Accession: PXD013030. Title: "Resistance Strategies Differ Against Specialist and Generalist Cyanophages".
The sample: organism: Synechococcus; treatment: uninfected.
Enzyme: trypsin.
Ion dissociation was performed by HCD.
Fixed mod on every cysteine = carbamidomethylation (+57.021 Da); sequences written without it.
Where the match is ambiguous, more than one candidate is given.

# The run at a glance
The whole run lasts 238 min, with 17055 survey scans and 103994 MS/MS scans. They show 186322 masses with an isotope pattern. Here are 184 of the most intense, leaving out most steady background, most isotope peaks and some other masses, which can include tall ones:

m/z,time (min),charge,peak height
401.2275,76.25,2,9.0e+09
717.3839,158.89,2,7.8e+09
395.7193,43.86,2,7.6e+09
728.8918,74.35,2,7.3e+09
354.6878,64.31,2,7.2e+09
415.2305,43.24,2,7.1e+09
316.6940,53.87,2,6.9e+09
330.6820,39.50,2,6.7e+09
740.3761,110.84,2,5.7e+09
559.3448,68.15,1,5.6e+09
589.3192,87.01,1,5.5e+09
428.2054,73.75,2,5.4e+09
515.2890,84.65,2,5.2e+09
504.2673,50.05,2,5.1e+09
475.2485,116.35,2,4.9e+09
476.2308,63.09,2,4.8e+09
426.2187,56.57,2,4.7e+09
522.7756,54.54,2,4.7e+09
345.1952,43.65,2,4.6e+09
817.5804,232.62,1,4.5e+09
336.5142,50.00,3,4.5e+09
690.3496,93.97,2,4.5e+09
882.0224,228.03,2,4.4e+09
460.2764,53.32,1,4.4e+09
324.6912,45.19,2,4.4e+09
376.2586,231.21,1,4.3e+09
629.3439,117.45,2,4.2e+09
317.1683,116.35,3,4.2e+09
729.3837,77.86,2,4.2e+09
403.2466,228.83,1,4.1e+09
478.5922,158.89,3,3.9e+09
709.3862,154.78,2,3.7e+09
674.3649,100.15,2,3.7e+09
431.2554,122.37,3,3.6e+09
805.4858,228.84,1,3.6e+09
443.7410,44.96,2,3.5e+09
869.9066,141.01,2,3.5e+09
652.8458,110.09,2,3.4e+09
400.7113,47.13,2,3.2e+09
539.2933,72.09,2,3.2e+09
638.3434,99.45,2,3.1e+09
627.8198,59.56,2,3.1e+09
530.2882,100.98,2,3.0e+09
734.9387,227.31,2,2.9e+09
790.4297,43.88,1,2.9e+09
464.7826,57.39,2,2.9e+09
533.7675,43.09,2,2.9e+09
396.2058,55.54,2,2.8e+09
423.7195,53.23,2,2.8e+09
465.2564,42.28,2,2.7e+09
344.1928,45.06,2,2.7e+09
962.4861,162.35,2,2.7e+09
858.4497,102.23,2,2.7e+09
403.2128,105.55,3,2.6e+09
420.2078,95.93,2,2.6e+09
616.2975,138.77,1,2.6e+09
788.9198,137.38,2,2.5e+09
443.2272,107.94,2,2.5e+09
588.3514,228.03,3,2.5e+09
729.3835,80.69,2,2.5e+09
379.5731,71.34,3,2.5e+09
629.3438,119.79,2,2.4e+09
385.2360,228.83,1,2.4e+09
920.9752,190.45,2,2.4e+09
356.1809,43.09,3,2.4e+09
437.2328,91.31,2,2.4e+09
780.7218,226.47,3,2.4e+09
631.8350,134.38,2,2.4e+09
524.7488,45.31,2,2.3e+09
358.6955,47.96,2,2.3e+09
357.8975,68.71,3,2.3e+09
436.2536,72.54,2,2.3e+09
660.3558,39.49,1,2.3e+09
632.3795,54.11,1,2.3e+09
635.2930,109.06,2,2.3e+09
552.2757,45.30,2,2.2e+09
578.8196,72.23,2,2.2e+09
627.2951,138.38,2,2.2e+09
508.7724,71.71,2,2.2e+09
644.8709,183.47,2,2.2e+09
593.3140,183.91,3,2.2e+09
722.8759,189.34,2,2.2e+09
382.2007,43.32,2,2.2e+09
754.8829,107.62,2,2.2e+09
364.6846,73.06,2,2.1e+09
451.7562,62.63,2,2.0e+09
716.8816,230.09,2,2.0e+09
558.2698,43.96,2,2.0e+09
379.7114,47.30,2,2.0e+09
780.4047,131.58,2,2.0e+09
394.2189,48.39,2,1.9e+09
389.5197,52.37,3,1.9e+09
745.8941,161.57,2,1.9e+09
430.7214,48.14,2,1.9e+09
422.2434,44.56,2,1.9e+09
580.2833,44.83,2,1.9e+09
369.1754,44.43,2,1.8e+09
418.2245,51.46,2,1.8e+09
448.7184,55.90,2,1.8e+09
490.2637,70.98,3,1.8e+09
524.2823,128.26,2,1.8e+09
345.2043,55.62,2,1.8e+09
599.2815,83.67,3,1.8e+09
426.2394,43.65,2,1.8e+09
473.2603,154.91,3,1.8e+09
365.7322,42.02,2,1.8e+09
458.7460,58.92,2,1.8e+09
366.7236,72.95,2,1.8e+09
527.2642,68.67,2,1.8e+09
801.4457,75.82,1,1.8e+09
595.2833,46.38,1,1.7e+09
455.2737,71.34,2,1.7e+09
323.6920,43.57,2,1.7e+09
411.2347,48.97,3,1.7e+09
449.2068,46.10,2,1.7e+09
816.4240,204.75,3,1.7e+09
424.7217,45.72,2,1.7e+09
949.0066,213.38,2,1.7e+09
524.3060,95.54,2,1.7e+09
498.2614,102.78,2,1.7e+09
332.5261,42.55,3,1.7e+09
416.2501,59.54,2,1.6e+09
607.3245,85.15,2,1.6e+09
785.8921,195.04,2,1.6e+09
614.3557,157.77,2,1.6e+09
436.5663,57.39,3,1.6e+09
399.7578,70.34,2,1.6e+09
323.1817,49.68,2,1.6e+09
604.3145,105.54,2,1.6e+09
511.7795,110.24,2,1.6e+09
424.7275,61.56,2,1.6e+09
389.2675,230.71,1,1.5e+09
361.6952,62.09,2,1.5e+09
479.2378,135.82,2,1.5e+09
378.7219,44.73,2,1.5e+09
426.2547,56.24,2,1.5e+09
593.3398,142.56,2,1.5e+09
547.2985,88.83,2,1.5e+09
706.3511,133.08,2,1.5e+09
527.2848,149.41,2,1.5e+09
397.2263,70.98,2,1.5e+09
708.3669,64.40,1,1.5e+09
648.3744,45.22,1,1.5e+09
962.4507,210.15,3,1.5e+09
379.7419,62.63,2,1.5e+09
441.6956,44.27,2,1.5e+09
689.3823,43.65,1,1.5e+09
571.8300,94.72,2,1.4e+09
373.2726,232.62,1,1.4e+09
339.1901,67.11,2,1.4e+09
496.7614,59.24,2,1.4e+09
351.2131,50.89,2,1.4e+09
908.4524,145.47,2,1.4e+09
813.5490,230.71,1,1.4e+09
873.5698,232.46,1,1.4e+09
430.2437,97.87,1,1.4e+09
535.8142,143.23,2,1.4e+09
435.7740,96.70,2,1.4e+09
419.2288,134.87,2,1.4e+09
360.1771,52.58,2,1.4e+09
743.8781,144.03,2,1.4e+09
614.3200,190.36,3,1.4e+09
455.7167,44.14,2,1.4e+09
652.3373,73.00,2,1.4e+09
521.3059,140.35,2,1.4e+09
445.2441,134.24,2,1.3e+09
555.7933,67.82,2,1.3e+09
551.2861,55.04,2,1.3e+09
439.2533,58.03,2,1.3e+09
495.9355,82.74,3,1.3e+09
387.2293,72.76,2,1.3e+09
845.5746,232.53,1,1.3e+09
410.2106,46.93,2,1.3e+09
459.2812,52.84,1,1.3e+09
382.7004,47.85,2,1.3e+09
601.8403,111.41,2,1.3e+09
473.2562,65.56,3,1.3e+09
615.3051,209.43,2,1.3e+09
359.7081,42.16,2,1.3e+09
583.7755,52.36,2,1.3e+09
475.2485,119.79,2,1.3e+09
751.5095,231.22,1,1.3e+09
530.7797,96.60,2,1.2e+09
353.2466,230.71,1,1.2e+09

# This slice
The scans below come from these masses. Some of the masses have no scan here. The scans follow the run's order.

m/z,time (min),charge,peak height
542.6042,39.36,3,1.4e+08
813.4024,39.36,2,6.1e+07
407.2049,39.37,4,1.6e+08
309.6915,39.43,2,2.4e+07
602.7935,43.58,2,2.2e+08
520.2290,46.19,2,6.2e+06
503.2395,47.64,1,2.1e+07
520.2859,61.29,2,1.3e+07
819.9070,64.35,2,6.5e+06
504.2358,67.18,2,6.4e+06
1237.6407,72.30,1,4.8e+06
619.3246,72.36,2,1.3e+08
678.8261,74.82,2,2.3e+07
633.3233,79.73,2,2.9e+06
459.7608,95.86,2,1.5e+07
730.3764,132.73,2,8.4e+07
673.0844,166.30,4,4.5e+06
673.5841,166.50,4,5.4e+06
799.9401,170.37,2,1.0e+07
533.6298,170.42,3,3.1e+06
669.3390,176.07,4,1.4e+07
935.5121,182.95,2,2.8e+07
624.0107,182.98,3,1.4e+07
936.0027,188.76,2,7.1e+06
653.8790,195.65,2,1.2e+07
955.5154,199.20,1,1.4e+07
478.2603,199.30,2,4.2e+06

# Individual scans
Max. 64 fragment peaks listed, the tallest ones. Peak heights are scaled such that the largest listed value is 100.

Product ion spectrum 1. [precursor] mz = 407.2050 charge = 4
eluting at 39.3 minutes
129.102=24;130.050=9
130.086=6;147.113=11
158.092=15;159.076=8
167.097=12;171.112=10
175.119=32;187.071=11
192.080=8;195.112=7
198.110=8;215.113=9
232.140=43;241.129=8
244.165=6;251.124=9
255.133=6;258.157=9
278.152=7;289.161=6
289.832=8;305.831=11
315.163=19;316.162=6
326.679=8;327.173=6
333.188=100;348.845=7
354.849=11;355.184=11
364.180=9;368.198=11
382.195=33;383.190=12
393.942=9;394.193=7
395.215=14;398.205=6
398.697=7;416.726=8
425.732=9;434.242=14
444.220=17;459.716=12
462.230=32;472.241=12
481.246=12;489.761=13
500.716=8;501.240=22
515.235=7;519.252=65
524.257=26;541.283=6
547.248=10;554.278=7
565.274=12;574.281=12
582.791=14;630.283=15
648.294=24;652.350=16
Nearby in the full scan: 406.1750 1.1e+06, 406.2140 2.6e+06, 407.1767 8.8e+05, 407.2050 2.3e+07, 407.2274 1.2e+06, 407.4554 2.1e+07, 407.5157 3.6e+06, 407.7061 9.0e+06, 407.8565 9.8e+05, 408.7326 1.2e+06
Best hit: TRHEKPTQEGETGR
Match confidence: secure
Annotation: y1-NH3 158.092; internal TG 159.076; y3++ 167.097; y1 175.119; internal EG 187.071; b3++ 198.110; y2-NH3 215.113; y2 232.140; b2-NH3 241.129; y5-H2O++ 251.124; b2 258.157; y3-NH3 316.162; b5++ 326.679; y3 333.188; b3 395.215; b7-H2O++ 416.726; b7++ 425.732; y4-H2O 444.220; y4 462.230; b8-NH3++ 481.246; b8++ 489.761; y5-H2O 501.240; y5 519.252; b4 524.257; b9++ 554.278; b10-NH3++ 574.281; b10++ 582.791; y6-H2O 630.283; y6 648.294; b5 652.350

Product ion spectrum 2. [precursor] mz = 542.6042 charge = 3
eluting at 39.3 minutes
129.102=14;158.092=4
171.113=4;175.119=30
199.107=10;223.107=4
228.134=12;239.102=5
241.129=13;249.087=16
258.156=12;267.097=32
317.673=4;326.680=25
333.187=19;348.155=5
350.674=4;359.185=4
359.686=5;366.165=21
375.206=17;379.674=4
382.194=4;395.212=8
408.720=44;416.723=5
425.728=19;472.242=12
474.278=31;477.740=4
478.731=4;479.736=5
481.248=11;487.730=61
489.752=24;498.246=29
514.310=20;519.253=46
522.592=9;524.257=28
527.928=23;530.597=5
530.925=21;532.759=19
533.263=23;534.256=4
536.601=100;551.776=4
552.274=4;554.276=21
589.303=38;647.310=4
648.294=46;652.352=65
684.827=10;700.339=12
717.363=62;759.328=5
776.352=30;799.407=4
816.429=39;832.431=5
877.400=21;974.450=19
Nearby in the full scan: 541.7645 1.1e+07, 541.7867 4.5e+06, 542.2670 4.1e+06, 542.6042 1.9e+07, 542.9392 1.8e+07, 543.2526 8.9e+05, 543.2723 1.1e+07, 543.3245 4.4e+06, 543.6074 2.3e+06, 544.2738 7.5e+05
The same neutral mass as scan 1, in a different charge state and at about the same time. The peaks in common include scan 1's b5, b5++, b7++, b9++, y1, y3, y5 and y6.
Best hit: TRHEKPTQEGETGR
Match confidence: secure
Annotation: y1-NH3 158.092; internal PT-CO 171.113; y1 175.119; internal PT 199.107; y4-NH3++ 223.107; b2-NH3 241.129; b2 258.156; b5-H2O++ 317.673; b5++ 326.680; y3 333.187; b6++ 375.206; y7-H2O++ 379.674; b3 395.212; b7-H2O++ 416.723; b7++ 425.728; b8-NH3++ 481.248; y9++ 487.730; y5 519.253; b4 524.257; parent-H2O+++ 536.601; y10++ 551.776; y10++ isotope 552.274; b9++ 554.276; b11++ 647.310; y6 648.294; b5 652.352; y12++ 684.827; y7-NH3 759.328; y7 776.352; y8 877.400; y9 974.450

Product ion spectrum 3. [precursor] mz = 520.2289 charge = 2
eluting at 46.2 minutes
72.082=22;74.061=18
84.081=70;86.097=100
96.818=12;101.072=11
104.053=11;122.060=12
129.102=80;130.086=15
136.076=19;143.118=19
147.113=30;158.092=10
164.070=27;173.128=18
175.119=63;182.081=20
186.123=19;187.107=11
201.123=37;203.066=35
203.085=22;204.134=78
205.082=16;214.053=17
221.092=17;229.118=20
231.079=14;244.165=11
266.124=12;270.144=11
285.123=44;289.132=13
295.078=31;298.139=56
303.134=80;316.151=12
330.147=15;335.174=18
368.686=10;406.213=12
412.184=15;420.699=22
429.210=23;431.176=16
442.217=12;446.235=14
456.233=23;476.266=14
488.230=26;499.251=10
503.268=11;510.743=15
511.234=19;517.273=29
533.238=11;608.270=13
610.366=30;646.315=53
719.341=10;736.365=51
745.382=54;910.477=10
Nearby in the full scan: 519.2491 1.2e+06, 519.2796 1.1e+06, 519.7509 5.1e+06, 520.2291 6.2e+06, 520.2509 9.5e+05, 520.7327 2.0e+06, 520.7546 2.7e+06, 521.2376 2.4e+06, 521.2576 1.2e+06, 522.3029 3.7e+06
Best hit: M(+15.99)M(+15.99)VEAAAER
Match confidence: secure
Annotation: imm V 72.082; imm M 104.053; y1-NH3 158.092; y1 175.119; b2-CH4SO 231.079; b2 295.078; b3-CH4SO 330.147; y4-NH3 429.210; y4 446.235; parent-CH4SO++ 488.230; y5 517.273; y6 646.315; y7 745.382

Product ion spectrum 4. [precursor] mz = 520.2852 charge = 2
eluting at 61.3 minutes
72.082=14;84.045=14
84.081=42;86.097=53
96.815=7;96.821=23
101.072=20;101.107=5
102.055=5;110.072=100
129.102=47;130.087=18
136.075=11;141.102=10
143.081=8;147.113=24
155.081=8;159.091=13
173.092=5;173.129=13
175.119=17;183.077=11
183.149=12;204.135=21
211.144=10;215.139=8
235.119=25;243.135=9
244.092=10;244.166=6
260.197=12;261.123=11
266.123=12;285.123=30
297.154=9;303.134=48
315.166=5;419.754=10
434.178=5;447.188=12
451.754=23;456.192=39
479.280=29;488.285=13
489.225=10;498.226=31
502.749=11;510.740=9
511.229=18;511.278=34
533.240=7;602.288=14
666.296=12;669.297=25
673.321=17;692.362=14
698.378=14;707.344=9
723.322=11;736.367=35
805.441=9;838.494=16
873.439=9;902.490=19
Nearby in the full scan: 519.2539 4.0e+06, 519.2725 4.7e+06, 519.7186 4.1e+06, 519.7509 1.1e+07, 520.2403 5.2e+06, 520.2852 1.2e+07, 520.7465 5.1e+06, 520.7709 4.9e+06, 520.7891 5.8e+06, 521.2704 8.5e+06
Best hit: HPLVEGM(+15.99)LK
Match confidence: secure
Annotation: imm V 72.082; imm E-H2O 84.045; imm K-NH3 84.081; imm L/I 86.097; imm K 101.107; imm E 102.055; imm H 110.072; y1-H2O 129.102; y1-NH3 130.087; y1 147.113; b2 235.119; y2 260.197; y5++ 297.154; y8-CH4SO++ 419.754; internal EGM(+15.99)L 447.188; y8++ 451.754; parent-CH4SO++ 488.285; parent-H2O++ 511.278; y6 692.362; y7 805.441; y8 902.490

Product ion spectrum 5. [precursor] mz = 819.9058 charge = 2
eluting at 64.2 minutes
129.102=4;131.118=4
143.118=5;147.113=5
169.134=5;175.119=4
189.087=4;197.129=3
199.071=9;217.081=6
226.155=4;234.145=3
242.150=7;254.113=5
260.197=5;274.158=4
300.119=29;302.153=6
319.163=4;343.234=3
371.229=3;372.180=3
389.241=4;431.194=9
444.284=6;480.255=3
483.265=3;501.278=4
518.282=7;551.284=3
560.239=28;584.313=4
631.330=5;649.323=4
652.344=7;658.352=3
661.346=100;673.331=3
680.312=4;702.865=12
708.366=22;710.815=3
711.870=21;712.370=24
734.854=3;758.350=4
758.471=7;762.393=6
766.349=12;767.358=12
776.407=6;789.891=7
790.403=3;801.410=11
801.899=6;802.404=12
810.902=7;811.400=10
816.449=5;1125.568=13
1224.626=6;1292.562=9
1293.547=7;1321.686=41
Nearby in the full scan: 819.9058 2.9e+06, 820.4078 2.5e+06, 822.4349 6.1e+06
Best hit: unassigned

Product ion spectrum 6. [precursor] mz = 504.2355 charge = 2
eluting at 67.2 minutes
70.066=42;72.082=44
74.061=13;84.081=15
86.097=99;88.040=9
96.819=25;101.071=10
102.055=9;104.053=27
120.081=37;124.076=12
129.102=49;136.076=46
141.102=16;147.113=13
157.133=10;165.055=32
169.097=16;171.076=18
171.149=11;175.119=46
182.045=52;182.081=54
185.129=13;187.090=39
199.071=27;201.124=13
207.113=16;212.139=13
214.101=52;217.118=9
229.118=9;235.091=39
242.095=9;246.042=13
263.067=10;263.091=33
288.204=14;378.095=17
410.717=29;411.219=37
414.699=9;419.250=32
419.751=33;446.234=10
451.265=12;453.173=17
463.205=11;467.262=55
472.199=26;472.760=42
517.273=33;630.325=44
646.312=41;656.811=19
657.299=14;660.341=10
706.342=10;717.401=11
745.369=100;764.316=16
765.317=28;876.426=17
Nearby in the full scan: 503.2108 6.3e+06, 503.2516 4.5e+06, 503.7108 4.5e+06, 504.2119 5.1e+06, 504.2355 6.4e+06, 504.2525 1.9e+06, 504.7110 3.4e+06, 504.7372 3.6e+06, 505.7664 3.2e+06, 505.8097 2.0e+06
Compared with scan 3, this peptide measures about 31.99 Da lighter. Recurring here: that scan's y1, y4, y5, y6 and y7. Moved by the same mass: scan 3's b2 to 263.091.
Best hit: MMVEAAAER
Match confidence: secure
Annotation: imm V 72.082; imm E 102.055; imm M 104.053; y1 175.119; a2 235.091; b2 263.091; y4 446.234; y5 517.273; y6 646.312; y7 745.369; y8 876.426

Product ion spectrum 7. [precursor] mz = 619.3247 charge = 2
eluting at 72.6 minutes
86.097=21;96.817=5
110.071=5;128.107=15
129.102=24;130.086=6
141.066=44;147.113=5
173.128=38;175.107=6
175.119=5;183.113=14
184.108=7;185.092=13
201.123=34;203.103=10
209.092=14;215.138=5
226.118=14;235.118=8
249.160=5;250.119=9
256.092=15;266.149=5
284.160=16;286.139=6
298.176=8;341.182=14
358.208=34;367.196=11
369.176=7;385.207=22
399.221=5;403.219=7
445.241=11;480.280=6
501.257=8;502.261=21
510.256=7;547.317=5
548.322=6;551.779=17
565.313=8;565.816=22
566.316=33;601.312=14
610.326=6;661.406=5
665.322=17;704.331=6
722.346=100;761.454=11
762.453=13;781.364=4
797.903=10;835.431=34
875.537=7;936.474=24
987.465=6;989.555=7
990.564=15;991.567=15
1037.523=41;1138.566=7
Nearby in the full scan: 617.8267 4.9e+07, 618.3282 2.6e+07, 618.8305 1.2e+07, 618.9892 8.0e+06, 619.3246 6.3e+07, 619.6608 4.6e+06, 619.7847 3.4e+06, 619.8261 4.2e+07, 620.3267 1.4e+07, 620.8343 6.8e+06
Best hit: VTTTIGYGSPNK
Match confidence: secure
Annotation: imm L/I 86.097; y1-H2O 129.102; y1-NH3 130.086; y1 147.113; a2 173.128; internal TT-CO 175.107; b2-H2O 183.113; internal SP 185.092; b2 201.123; internal TT 203.103; internal TI 215.138; b3-H2O 284.160; y3-NH3 341.182; y3 358.208; b4-H2O 385.207; b4 403.219; y4 445.241; y5 502.261; y10-H2O++ 510.256; parent-H2O++ 610.326; y6 665.322; y7-H2O 704.331; y7 722.346; y8 835.431; y9 936.474; y10 1037.523; y11 1138.566

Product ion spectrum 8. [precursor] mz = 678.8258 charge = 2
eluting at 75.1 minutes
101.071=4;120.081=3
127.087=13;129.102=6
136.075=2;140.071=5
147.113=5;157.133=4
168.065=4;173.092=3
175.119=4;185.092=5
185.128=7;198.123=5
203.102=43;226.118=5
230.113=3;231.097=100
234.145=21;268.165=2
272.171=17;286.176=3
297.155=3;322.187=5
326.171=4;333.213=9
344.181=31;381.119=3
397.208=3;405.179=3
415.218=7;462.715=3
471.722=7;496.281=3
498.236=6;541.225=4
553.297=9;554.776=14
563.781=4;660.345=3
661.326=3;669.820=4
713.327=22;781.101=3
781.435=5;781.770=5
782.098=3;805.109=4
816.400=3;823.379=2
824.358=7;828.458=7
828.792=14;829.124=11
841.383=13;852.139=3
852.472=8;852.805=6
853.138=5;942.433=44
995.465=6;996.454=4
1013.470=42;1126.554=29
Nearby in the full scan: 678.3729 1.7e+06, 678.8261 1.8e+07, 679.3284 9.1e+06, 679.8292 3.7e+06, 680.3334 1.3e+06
Best hit: TELATQCGYVSK
Match confidence: secure
Annotation: imm Q 101.071; y1-H2O 129.102; imm Y 136.075; y1 147.113; internal LA-CO 157.133; internal AT 173.092; internal LA 185.128; a2 203.102; internal TQ 230.113; b2 231.097; y2 234.145; internal LAT-H2O 268.165; internal LAT 286.176; b3-H2O 326.171; y3 333.213; b3 344.181; internal CGY 381.119; b4-H2O 397.208; b4 415.218; y8-H2O++ 462.715; y8++ 471.722; y4 496.281; y9-H2O++ 498.236; y5 553.297; y10-H2O++ 554.776; y10++ 563.781; parent-H2O++ 669.820; y6 713.327; y7-H2O 823.379; y7-NH3 824.358; y7 841.383; y8 942.433; y9-H2O 995.465; y9 1013.470; y10 1126.554

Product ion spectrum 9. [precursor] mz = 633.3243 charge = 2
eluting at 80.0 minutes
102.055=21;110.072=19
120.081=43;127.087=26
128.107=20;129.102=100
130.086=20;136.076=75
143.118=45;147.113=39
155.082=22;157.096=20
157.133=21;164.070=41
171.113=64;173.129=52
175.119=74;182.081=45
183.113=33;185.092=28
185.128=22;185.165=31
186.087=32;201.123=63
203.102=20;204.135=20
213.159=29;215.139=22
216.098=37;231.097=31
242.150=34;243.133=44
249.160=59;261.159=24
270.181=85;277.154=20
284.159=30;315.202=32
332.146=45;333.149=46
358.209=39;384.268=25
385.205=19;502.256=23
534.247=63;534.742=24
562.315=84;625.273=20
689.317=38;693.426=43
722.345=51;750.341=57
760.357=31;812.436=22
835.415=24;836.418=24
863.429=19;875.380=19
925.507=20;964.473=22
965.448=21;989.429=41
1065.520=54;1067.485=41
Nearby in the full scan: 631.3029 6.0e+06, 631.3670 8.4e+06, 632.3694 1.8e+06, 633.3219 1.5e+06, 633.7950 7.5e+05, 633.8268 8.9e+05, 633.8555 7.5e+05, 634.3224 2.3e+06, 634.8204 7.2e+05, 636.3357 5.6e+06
Compared with scan 7, the neutral mass is about 28.00 Da heavier. The peaks in common include that scan's b2, y1 and y3. Shifted by that mass: scan 7's y7 to 750.341, y8 to 863.429, y9 to 964.473, y10 to 1065.520.
Best hit: VTTTIGYGS(+27.99)PNK
Match confidence: favoured
Annotation: y1-H2O 129.102; y1-NH3 130.086; imm Y 136.076; y1 147.113; a2 173.129; b2-H2O 183.113; b2 201.123; y2 261.159; b3-H2O 284.159; y3 358.209; b4-H2O 385.205; y7 750.341; y8 863.429; y9 964.473; y10 1065.520

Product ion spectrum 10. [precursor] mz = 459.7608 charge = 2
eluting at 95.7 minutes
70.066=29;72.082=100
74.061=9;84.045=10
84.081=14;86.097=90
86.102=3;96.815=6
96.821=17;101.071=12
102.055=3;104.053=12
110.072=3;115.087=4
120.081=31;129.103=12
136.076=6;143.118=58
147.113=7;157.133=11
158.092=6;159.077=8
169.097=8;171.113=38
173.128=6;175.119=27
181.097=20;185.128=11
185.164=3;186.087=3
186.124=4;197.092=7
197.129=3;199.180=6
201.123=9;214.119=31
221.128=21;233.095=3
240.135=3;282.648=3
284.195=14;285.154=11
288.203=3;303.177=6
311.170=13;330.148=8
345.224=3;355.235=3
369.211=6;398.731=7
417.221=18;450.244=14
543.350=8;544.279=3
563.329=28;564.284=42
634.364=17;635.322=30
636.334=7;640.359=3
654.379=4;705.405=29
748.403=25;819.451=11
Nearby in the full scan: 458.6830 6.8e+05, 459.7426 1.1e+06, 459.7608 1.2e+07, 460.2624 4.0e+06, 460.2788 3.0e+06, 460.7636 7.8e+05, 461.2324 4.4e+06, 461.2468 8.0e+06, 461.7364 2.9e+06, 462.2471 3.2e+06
Best hit: AVLAFGGQR
Match confidence: secure
Annotation: imm V 72.082; imm Q-NH3 84.045; imm L/I 86.097; imm Q 101.071; imm F 120.081; a2 143.118; internal LA-CO 157.133; y1-NH3 158.092; b2 171.113; y1 175.119; internal LA 185.128; internal GQ 186.087; y5++ 282.648; b3 284.195; y2 303.177; b4 355.235; y4 417.221; y5 564.284; y6 635.322; y7 748.403

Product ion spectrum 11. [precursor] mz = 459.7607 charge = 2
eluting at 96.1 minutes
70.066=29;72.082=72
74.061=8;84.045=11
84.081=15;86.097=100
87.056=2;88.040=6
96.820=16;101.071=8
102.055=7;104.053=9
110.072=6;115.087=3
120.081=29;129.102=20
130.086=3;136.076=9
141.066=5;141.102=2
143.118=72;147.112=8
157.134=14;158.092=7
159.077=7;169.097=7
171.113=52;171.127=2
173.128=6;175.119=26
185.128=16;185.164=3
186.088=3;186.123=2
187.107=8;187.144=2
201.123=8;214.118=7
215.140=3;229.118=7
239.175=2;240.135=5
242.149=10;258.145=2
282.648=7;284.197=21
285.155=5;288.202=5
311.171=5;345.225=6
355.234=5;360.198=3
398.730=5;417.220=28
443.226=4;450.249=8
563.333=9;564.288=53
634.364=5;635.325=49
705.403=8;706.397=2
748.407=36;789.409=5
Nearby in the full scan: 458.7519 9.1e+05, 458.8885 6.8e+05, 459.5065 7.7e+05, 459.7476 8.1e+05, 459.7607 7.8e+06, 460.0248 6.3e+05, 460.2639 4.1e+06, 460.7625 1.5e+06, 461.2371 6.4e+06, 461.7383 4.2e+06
The same precursor as scan 10 and at about the same time. Recurring here: that scan's b3, b4, y1, y4, y5, y5++, y6 and y7.
Best hit: AVLAFGGQR
Match confidence: secure
Annotation: imm V 72.082; imm Q-NH3 84.045; imm L/I 86.097; imm Q 101.071; imm F 120.081; a2 143.118; internal LA-CO 157.134; y1-NH3 158.092; b2 171.113; y1 175.119; internal LA 185.128; internal GQ 186.088; y5++ 282.648; b3 284.197; b4 355.234; y3 360.198; y4 417.220; y5 564.288; y6 635.325; y7 748.407

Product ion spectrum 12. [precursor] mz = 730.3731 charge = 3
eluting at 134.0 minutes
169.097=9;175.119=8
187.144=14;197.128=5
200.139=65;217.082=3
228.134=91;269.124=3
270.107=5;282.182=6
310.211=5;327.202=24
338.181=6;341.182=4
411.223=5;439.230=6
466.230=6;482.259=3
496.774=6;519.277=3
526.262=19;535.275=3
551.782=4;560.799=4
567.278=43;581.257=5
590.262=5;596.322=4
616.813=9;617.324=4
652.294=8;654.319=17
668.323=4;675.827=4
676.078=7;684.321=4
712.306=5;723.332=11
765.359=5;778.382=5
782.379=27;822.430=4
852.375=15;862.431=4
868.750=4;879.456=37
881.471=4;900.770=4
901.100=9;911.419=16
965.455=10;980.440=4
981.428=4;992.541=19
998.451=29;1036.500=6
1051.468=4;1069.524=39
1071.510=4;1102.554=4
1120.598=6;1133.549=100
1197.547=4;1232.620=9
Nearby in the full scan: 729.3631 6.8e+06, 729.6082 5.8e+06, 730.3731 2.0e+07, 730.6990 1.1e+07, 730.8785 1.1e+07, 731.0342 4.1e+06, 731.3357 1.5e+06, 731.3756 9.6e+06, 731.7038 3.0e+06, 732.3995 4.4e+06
Best hit: VPLPVNSDGLQASEQQSTYR
Match confidence: probable
Annotation: y1 175.119; b2 197.128; b3 310.211; y2 338.181; y3 439.230; y4 526.262; y5 654.319; y6-NH3 765.359; y6 782.379; b8 822.430; b9-NH3 862.431; b9 879.456; y7 911.419; y8-H2O 980.440; y8-NH3 981.428; b10 992.541; y8 998.451; y19-H2O++ 1036.500; y9-H2O 1051.468; b11 1120.598; y10 1197.547

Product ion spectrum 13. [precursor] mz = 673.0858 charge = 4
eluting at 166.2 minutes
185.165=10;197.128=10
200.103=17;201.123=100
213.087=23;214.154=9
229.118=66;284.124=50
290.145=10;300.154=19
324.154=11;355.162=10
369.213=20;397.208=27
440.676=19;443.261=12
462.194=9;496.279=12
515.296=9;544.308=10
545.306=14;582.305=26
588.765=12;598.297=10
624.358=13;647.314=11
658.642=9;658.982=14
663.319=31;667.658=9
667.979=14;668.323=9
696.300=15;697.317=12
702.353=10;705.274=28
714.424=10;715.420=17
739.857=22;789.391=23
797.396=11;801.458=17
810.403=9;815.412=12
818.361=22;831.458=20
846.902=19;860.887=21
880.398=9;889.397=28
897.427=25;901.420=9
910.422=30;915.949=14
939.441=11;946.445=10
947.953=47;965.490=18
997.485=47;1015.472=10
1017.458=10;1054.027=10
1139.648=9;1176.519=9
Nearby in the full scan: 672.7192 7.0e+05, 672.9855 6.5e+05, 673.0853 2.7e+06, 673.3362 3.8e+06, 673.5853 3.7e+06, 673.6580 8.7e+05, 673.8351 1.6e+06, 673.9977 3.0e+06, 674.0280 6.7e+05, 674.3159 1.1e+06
Best hit: DLAPDAIVTTDVGQHQM(+15.99)WAAQHLR
Match confidence: secure
Annotation: a2 201.123; b2 229.118; internal APD 284.124; b3 300.154; internal APDA 355.162; a4 369.213; b4 397.208; internal PDAIV 496.279; y21++++ 598.297; y5 624.358; y10++ 647.314; y12++ 739.857; y13++ 789.391; y21+++ 797.396; y14++ 846.902; y15++ 897.427; y16-CH4SO++ 915.949; y16-NH3++ 939.441; y16++ 947.953; y17-CH4SO++ 965.490; y17++ 997.485; y18++ 1054.027
Likely co-fragmented peptide: ENFTVTPPEIALNEGDDR [z=3] - y2 290.145; y4 462.194; y6 705.274; y7 818.361; y8 889.397; b9 1015.472

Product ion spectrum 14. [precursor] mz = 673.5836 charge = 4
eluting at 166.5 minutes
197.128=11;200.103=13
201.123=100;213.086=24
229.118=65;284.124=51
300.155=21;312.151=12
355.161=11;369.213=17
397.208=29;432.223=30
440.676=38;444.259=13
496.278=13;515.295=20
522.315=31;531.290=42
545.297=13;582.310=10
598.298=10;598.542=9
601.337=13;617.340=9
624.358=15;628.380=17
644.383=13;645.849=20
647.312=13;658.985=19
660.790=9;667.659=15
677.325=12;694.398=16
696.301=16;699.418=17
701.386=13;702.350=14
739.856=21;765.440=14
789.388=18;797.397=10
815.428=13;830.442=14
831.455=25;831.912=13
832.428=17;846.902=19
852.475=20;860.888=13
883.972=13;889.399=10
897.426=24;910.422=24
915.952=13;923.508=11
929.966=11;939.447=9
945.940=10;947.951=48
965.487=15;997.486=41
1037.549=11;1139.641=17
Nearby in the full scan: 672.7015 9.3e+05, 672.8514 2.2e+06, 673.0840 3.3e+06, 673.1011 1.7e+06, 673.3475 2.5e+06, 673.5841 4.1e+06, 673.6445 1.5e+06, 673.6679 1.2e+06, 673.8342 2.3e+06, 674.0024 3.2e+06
Best hit: DLAPDAIVTTDVGQHQM(+15.99)WAAQHLR selected as M+2
Match confidence: favoured
Alternative assignments: DLAPDAIVTTDVGQHQMW(+15.99)AAQHLR selected as M+2 [outside chance]
Too few site-determining ions to place the modification firmly.
Annotation (first sequence): a2 201.123; b2 229.118; internal APD 284.124; b3 300.155; internal APDA 355.161; a4 369.213; b4 397.208; internal PDAIV 496.278; y21++++ 598.298; y5 624.358; y10++ 647.312; y12++ 739.856; y13++ 789.388; y21+++ 797.397; y14++ 846.902; y15++ 897.426; y16-CH4SO++ 915.952; y16++ 947.951; y17-CH4SO++ 965.487; y17++ 997.486

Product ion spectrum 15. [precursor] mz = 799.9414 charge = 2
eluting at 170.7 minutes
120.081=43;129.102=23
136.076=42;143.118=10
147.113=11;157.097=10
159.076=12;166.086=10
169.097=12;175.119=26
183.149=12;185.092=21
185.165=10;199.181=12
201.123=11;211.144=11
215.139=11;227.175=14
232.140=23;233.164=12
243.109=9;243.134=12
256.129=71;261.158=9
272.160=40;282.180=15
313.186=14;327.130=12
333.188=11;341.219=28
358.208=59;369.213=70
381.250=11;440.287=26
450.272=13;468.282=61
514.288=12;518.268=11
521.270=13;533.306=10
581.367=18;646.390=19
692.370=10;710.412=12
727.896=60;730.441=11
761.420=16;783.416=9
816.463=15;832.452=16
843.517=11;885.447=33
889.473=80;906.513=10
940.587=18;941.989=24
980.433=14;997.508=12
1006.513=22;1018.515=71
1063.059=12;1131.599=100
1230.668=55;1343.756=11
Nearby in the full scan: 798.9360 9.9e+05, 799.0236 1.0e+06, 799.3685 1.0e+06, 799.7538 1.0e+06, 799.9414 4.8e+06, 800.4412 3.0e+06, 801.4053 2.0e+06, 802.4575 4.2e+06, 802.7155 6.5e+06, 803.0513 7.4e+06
Best hit: SPALVLEGADLTVSAR
Match confidence: secure
Annotation: a2 157.097; internal SA 159.076; internal PA 169.097; y1 175.119; b2 185.092; internal TV 201.123; internal LT 215.139; internal LE 243.134; b3 256.129; internal PAL 282.180; y3 333.188; a4 341.219; b4 369.213; internal PALV 381.250; a5 440.287; b5-H2O 450.272; b5 468.282; y5 533.306; b6 581.367; y6 646.390; b7 710.412; y7 761.420; y8 832.452; y9 889.473; y10 1018.515; y11 1131.599; y12 1230.668; y13 1343.756

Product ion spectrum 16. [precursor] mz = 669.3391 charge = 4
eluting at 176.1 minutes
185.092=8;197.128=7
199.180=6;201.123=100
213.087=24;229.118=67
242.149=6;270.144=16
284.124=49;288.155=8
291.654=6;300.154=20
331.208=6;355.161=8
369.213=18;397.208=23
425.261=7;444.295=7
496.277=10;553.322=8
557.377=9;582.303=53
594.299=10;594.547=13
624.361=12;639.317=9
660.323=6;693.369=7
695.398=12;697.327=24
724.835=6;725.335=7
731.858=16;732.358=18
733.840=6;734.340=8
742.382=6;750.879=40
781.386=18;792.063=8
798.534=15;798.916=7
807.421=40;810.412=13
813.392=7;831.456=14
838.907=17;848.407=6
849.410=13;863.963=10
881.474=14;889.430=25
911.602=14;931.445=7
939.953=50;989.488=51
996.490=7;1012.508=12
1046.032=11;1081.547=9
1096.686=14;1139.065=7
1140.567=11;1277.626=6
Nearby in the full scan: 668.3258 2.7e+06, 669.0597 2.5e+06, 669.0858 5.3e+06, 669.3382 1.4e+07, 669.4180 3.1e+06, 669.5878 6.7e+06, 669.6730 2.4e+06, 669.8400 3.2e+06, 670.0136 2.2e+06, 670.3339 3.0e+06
Best hit: DLAPDAIVTTDVGQHQMWAAQHLR selected as M+1
Match confidence: secure
Annotation: internal PD-CO 185.092; a2 201.123; internal PD 213.087; b2 229.118; internal APD 284.124; b3 300.154; internal APDA 355.161; a4 369.213; b4 397.208; y3 425.261; internal PDAIV 496.277; y4 553.322; y21++++ 594.299; y21++++ isotope 594.547; y5 624.361; y10++ 639.317; y6 695.398; y12++ 731.858; y12++ isotope 732.358; y13++ 781.386; y21+++ 792.063; y14++ 838.907; y7 881.474; y15++ 889.430; y16-NH3++ 931.445; y16++ 939.953; y17++ 989.488; y8 1012.508; y18++ 1046.032; y19++ 1081.547; y20++ 1139.065; y9 1140.567; y10 1277.626

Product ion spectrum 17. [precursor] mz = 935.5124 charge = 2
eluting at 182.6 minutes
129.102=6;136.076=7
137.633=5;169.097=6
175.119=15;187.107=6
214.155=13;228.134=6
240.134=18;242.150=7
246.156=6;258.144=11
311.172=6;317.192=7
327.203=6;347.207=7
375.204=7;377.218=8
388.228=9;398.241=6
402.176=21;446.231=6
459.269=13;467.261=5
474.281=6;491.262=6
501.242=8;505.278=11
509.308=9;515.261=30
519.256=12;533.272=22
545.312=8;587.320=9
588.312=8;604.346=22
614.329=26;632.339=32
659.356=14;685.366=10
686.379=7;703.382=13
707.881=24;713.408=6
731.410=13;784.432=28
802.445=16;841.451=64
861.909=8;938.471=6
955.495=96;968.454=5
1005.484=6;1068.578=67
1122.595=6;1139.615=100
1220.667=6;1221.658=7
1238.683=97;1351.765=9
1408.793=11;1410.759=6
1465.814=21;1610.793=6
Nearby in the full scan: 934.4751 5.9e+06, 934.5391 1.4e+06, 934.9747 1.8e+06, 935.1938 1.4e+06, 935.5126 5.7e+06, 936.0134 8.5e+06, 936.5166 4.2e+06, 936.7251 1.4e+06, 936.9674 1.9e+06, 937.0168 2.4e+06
Best hit: VSAFGGIVAINGPVEAAAAR
Match confidence: secure
Annotation: b2-H2O 169.097; y1 175.119; b2 187.107; internal IN 228.134; b3-H2O 240.134; y2 246.156; b3 258.144; y3 317.192; internal GGIV 327.203; internal FGGI 375.204; y4 388.228; internal VAIN 398.241; y5 459.269; a6 491.262; b6-H2O 501.242; b6 519.256; y6 588.312; a7 604.346; b7-H2O 614.329; b7 632.339; b8 731.410; y8 784.432; b9 802.445; y9 841.451; y10-NH3 938.471; y10 955.495; y11 1068.578; y12-NH3 1122.595; y12 1139.615; y13-H2O 1220.667; y13-NH3 1221.658; y13 1238.683; y14 1351.765; y15 1408.793; y16 1465.814

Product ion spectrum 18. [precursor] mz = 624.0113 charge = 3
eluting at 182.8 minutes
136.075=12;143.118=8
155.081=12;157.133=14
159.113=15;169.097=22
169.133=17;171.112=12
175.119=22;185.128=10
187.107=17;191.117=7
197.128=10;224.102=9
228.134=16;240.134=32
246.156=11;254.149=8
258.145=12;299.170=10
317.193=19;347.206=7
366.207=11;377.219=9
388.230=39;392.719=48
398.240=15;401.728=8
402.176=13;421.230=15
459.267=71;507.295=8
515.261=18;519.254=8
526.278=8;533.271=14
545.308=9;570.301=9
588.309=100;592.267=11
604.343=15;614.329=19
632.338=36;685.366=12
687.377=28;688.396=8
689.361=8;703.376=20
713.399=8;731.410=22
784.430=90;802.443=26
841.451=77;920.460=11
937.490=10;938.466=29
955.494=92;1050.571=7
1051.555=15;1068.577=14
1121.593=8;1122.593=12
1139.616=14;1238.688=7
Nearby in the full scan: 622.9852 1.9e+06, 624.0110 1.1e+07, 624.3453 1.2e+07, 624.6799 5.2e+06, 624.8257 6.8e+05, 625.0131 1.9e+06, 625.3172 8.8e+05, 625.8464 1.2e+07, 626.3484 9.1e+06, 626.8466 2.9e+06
The same neutral mass as scan 17, in a different charge state and at about the same time. The peaks in common include that scan's y5, y6, y8, y9, y10, y11, y12 and y13.
Best hit: VSAFGGIVAINGPVEAAAAR
Match confidence: secure
Annotation: internal GI-CO 143.118; internal GP 155.081; internal AI-CO 157.133; a2 159.113; b2-H2O 169.097; internal PV-CO 169.133; internal GI 171.112; y1 175.119; internal AI 185.128; b2 187.107; internal PV 197.128; internal IN 228.134; b3-H2O 240.134; y2 246.156; internal GPV 254.149; b3 258.145; internal AIN 299.170; y3 317.193; y4 388.230; y8++ 392.719; internal VAIN 398.240; y9++ 421.230; y5 459.267; b6 519.254; y11-NH3++ 526.278; y6 588.309; a7 604.343; b7-H2O 614.329; b7 632.338; y7 687.377; b8-H2O 713.399; b8 731.410; y8 784.430; b9 802.443; y9 841.451; y10-H2O 937.490; y10-NH3 938.466; y10 955.494; y11-H2O 1050.571; y11-NH3 1051.555; y11 1068.577; y12-NH3 1122.593; y12 1139.616; y13 1238.688

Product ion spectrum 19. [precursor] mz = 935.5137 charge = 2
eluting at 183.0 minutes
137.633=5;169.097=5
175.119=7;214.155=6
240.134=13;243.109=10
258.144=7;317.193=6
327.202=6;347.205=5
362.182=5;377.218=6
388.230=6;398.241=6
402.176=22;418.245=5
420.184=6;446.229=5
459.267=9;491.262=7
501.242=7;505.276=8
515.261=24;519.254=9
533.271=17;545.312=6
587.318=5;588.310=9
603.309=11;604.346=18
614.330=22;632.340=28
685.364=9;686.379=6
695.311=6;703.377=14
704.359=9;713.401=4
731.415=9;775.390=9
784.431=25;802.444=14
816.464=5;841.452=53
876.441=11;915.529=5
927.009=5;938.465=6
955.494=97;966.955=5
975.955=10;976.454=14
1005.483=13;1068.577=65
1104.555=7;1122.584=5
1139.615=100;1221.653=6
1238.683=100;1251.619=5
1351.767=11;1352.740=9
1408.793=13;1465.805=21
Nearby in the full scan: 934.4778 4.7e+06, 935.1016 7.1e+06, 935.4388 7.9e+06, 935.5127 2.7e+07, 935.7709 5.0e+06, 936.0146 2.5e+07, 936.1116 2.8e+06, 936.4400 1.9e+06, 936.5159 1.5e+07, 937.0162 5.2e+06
The same neutral mass as scan 18, at another charge and at about the same time. Shared peaks include scan 18's y5, y6, y8, y9, y10, y11, y12 and y13.
Best hit: VSAFGGIVAINGPVEAAAAR
Match confidence: secure
Annotation: b2-H2O 169.097; y1 175.119; b3-H2O 240.134; b3 258.144; y3 317.193; internal GGIV 327.202; y4 388.230; internal VAIN 398.241; y5 459.267; a6 491.262; b6-H2O 501.242; b6 519.254; y6 588.310; a7 604.346; b7-H2O 614.330; b7 632.340; b8-H2O 713.401; y8 784.431; b9 802.444; y9 841.452; b10 915.529; y10-NH3 938.465; y10 955.494; y11 1068.577; y12-NH3 1122.584; y12 1139.615; y13-NH3 1221.653; y13 1238.683; y14 1351.767; y15 1408.793; y16 1465.805

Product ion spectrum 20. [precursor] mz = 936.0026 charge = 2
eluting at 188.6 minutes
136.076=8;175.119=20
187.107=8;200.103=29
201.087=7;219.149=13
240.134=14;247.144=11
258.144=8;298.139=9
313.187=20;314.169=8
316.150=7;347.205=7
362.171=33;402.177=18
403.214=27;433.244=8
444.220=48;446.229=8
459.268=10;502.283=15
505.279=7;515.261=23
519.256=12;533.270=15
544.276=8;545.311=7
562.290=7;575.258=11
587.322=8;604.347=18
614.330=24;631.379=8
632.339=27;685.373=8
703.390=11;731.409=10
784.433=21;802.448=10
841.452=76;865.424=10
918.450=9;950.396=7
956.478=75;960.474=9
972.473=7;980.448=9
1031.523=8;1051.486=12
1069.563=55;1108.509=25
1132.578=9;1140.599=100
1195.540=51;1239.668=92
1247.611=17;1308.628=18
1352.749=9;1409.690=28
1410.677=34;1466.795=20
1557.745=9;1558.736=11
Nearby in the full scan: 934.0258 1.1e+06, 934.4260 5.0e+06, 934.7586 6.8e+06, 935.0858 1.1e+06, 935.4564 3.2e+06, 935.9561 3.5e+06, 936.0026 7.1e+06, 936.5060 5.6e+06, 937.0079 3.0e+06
Compared with scan 19, this peptide measures about 0.98 Da heavier. Shared peaks include that scan's b3, b6, b7, b9, y1, y5, y8 and y9. Moved by the same mass: scan 19's y10 to 956.478, y11 to 1069.563, y12 to 1140.599, y13 to 1239.668, y14 to 1352.749.
Best hit: VSAFGGIVAIN(+0.98)GPVEAAAAR
Match confidence: secure
Annotation: y1 175.119; b2 187.107; internal EA 201.087; b3-H2O 240.134; b3 258.144; b5-H2O 444.220; y5 459.268; b6 519.256; y12-NH3++ 562.290; a7 604.347; b7-H2O 614.330; b7 632.339; b8 731.409; y8 784.433; b9 802.448; y9 841.452; y10 956.478; y11 1069.563; y12 1140.599; y13 1239.668; y14 1352.749; y16 1466.795

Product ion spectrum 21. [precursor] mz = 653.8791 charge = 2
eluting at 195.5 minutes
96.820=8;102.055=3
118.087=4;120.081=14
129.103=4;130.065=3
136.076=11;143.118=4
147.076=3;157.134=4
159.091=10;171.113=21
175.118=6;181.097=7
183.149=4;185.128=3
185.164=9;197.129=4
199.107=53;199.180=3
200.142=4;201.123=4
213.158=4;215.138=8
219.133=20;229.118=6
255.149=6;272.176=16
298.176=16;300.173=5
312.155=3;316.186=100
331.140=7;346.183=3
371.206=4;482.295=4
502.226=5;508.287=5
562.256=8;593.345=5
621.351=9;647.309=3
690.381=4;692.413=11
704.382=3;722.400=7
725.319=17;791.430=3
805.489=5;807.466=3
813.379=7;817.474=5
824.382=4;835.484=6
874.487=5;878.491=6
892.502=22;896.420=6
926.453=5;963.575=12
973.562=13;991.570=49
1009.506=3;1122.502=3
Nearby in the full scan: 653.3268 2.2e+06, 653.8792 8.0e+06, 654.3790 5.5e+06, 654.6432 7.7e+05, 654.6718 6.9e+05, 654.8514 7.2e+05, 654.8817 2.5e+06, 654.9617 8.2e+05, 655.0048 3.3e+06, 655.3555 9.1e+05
Best hit: WLALHTLGVPTV
Match confidence: secure
Annotation: y1 118.087; internal LG-CO 143.118; internal LA-CO 157.134; imm W 159.091; internal LG 171.113; internal PT-H2O 181.097; internal LA 185.128; internal VP 197.129; internal PT 199.107; y2-H2O 201.123; internal TL 215.138; y2 219.133; a2 272.176; y3-H2O 298.176; b2 300.173; y3 316.186; b3 371.206; b5 621.351; b6-H2O 704.382; b6 722.400; b7-H2O 817.474; b7 835.484; b8-H2O 874.487; b8 892.502; a9 963.575; b9-H2O 973.562; b9 991.570

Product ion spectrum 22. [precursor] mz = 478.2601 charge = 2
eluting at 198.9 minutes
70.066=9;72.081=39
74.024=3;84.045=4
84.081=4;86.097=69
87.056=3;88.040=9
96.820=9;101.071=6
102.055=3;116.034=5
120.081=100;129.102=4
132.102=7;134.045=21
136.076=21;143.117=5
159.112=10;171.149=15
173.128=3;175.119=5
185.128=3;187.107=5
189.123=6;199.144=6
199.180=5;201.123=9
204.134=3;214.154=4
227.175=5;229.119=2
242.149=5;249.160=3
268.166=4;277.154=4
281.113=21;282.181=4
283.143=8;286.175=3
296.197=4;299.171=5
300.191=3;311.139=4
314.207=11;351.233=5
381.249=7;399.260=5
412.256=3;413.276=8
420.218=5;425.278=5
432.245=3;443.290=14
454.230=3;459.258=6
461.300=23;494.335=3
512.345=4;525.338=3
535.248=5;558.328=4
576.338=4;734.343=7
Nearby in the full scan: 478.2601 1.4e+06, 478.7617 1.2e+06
Best hit: VVSLLYFD
Match confidence: secure
Annotation: imm V 72.081; imm L/I 86.097; imm D 88.040; y1-H2O 116.034; imm F 120.081; y1 134.045; imm Y 136.076; internal VS-CO 159.112; a2 171.149; internal SL-CO 173.128; internal VS 187.107; b2 199.144; internal LL-CO 199.180; internal SL 201.123; internal LL 227.175; internal LY-CO 249.160; b3-H2O 268.166; internal LY 277.154; y2 281.113; internal VSL-H2O 282.181; internal YF-CO 283.143; b3 286.175; internal SLL-H2O 296.197; internal VSL 300.191; internal YF 311.139; internal SLL 314.207; b4-H2O 381.249; b4 399.260; internal VSLL 413.276; b5-H2O 494.335; b5 512.345

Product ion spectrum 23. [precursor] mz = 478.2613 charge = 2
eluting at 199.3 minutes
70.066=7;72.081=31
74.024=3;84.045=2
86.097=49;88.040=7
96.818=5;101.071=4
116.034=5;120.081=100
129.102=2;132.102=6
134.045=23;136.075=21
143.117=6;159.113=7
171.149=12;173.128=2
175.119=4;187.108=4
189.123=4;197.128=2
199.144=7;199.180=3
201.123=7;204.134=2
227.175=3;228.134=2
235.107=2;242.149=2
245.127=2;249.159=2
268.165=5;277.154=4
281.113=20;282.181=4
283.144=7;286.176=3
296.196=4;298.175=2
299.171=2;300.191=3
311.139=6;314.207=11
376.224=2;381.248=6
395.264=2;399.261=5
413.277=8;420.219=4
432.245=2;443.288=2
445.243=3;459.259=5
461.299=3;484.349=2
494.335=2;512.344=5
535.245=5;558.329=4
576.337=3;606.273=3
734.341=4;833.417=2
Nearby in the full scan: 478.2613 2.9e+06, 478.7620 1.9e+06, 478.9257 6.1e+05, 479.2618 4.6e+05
The same precursor as scan 22 and at about the same time. The peaks in common include that scan's b2, b3, b4, b5, y1 and y2.
Best hit: VVSLLYFD
Match confidence: secure
Annotation: imm V 72.081; imm L/I 86.097; imm D 88.040; y1-H2O 116.034; imm F 120.081; y1 134.045; imm Y 136.075; internal VS-CO 159.113; a2 171.149; internal SL-CO 173.128; internal VS 187.108; b2 199.144; internal LL-CO 199.180; internal SL 201.123; internal LL 227.175; internal LY-CO 249.159; b3-H2O 268.165; internal LY 277.154; y2 281.113; internal VSL-H2O 282.181; internal YF-CO 283.144; b3 286.176; internal SLL-H2O 296.196; internal VSL 300.191; internal YF 311.139; internal SLL 314.207; b4-H2O 381.248; b4 399.261; internal VSLL 413.277; a5 484.349; b5-H2O 494.335; b5 512.344

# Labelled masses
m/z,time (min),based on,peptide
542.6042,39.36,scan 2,TRHEKPTQEGETGR
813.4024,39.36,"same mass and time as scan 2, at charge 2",TRHEKPTQEGETGR
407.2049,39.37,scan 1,TRHEKPTQEGETGR
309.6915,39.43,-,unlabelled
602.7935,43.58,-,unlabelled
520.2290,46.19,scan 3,M(+15.99)M(+15.99)VEAAAER
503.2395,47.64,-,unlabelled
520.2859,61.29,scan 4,HPLVEGM(+15.99)LK
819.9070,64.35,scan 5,unlabelled
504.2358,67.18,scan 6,MMVEAAAER
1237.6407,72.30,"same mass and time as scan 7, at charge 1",VTTTIGYGSPNK
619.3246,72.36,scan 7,VTTTIGYGSPNK
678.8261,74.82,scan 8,TELATQCGYVSK
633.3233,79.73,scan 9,VTTTIGYGS(+27.99)PNK (uncertain)
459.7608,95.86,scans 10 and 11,AVLAFGGQR
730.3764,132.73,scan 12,VPLPVNSDGLQASEQQSTYR
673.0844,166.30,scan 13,DLAPDAIVTTDVGQHQM(+15.99)WAAQHLR
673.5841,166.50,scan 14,DLAPDAIVTTDVGQHQM(+15.99)WAAQHLR selected as M+2 (site uncertain)
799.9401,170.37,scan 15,SPALVLEGADLTVSAR
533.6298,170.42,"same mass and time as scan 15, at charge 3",SPALVLEGADLTVSAR
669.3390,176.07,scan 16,DLAPDAIVTTDVGQHQMWAAQHLR selected as M+1
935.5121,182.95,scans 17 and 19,VSAFGGIVAINGPVEAAAAR
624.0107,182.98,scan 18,VSAFGGIVAINGPVEAAAAR
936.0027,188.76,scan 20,VSAFGGIVAIN(+0.98)GPVEAAAAR
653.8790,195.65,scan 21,WLALHTLGVPTV
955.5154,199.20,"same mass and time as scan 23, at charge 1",VVSLLYFD
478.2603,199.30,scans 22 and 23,VVSLLYFD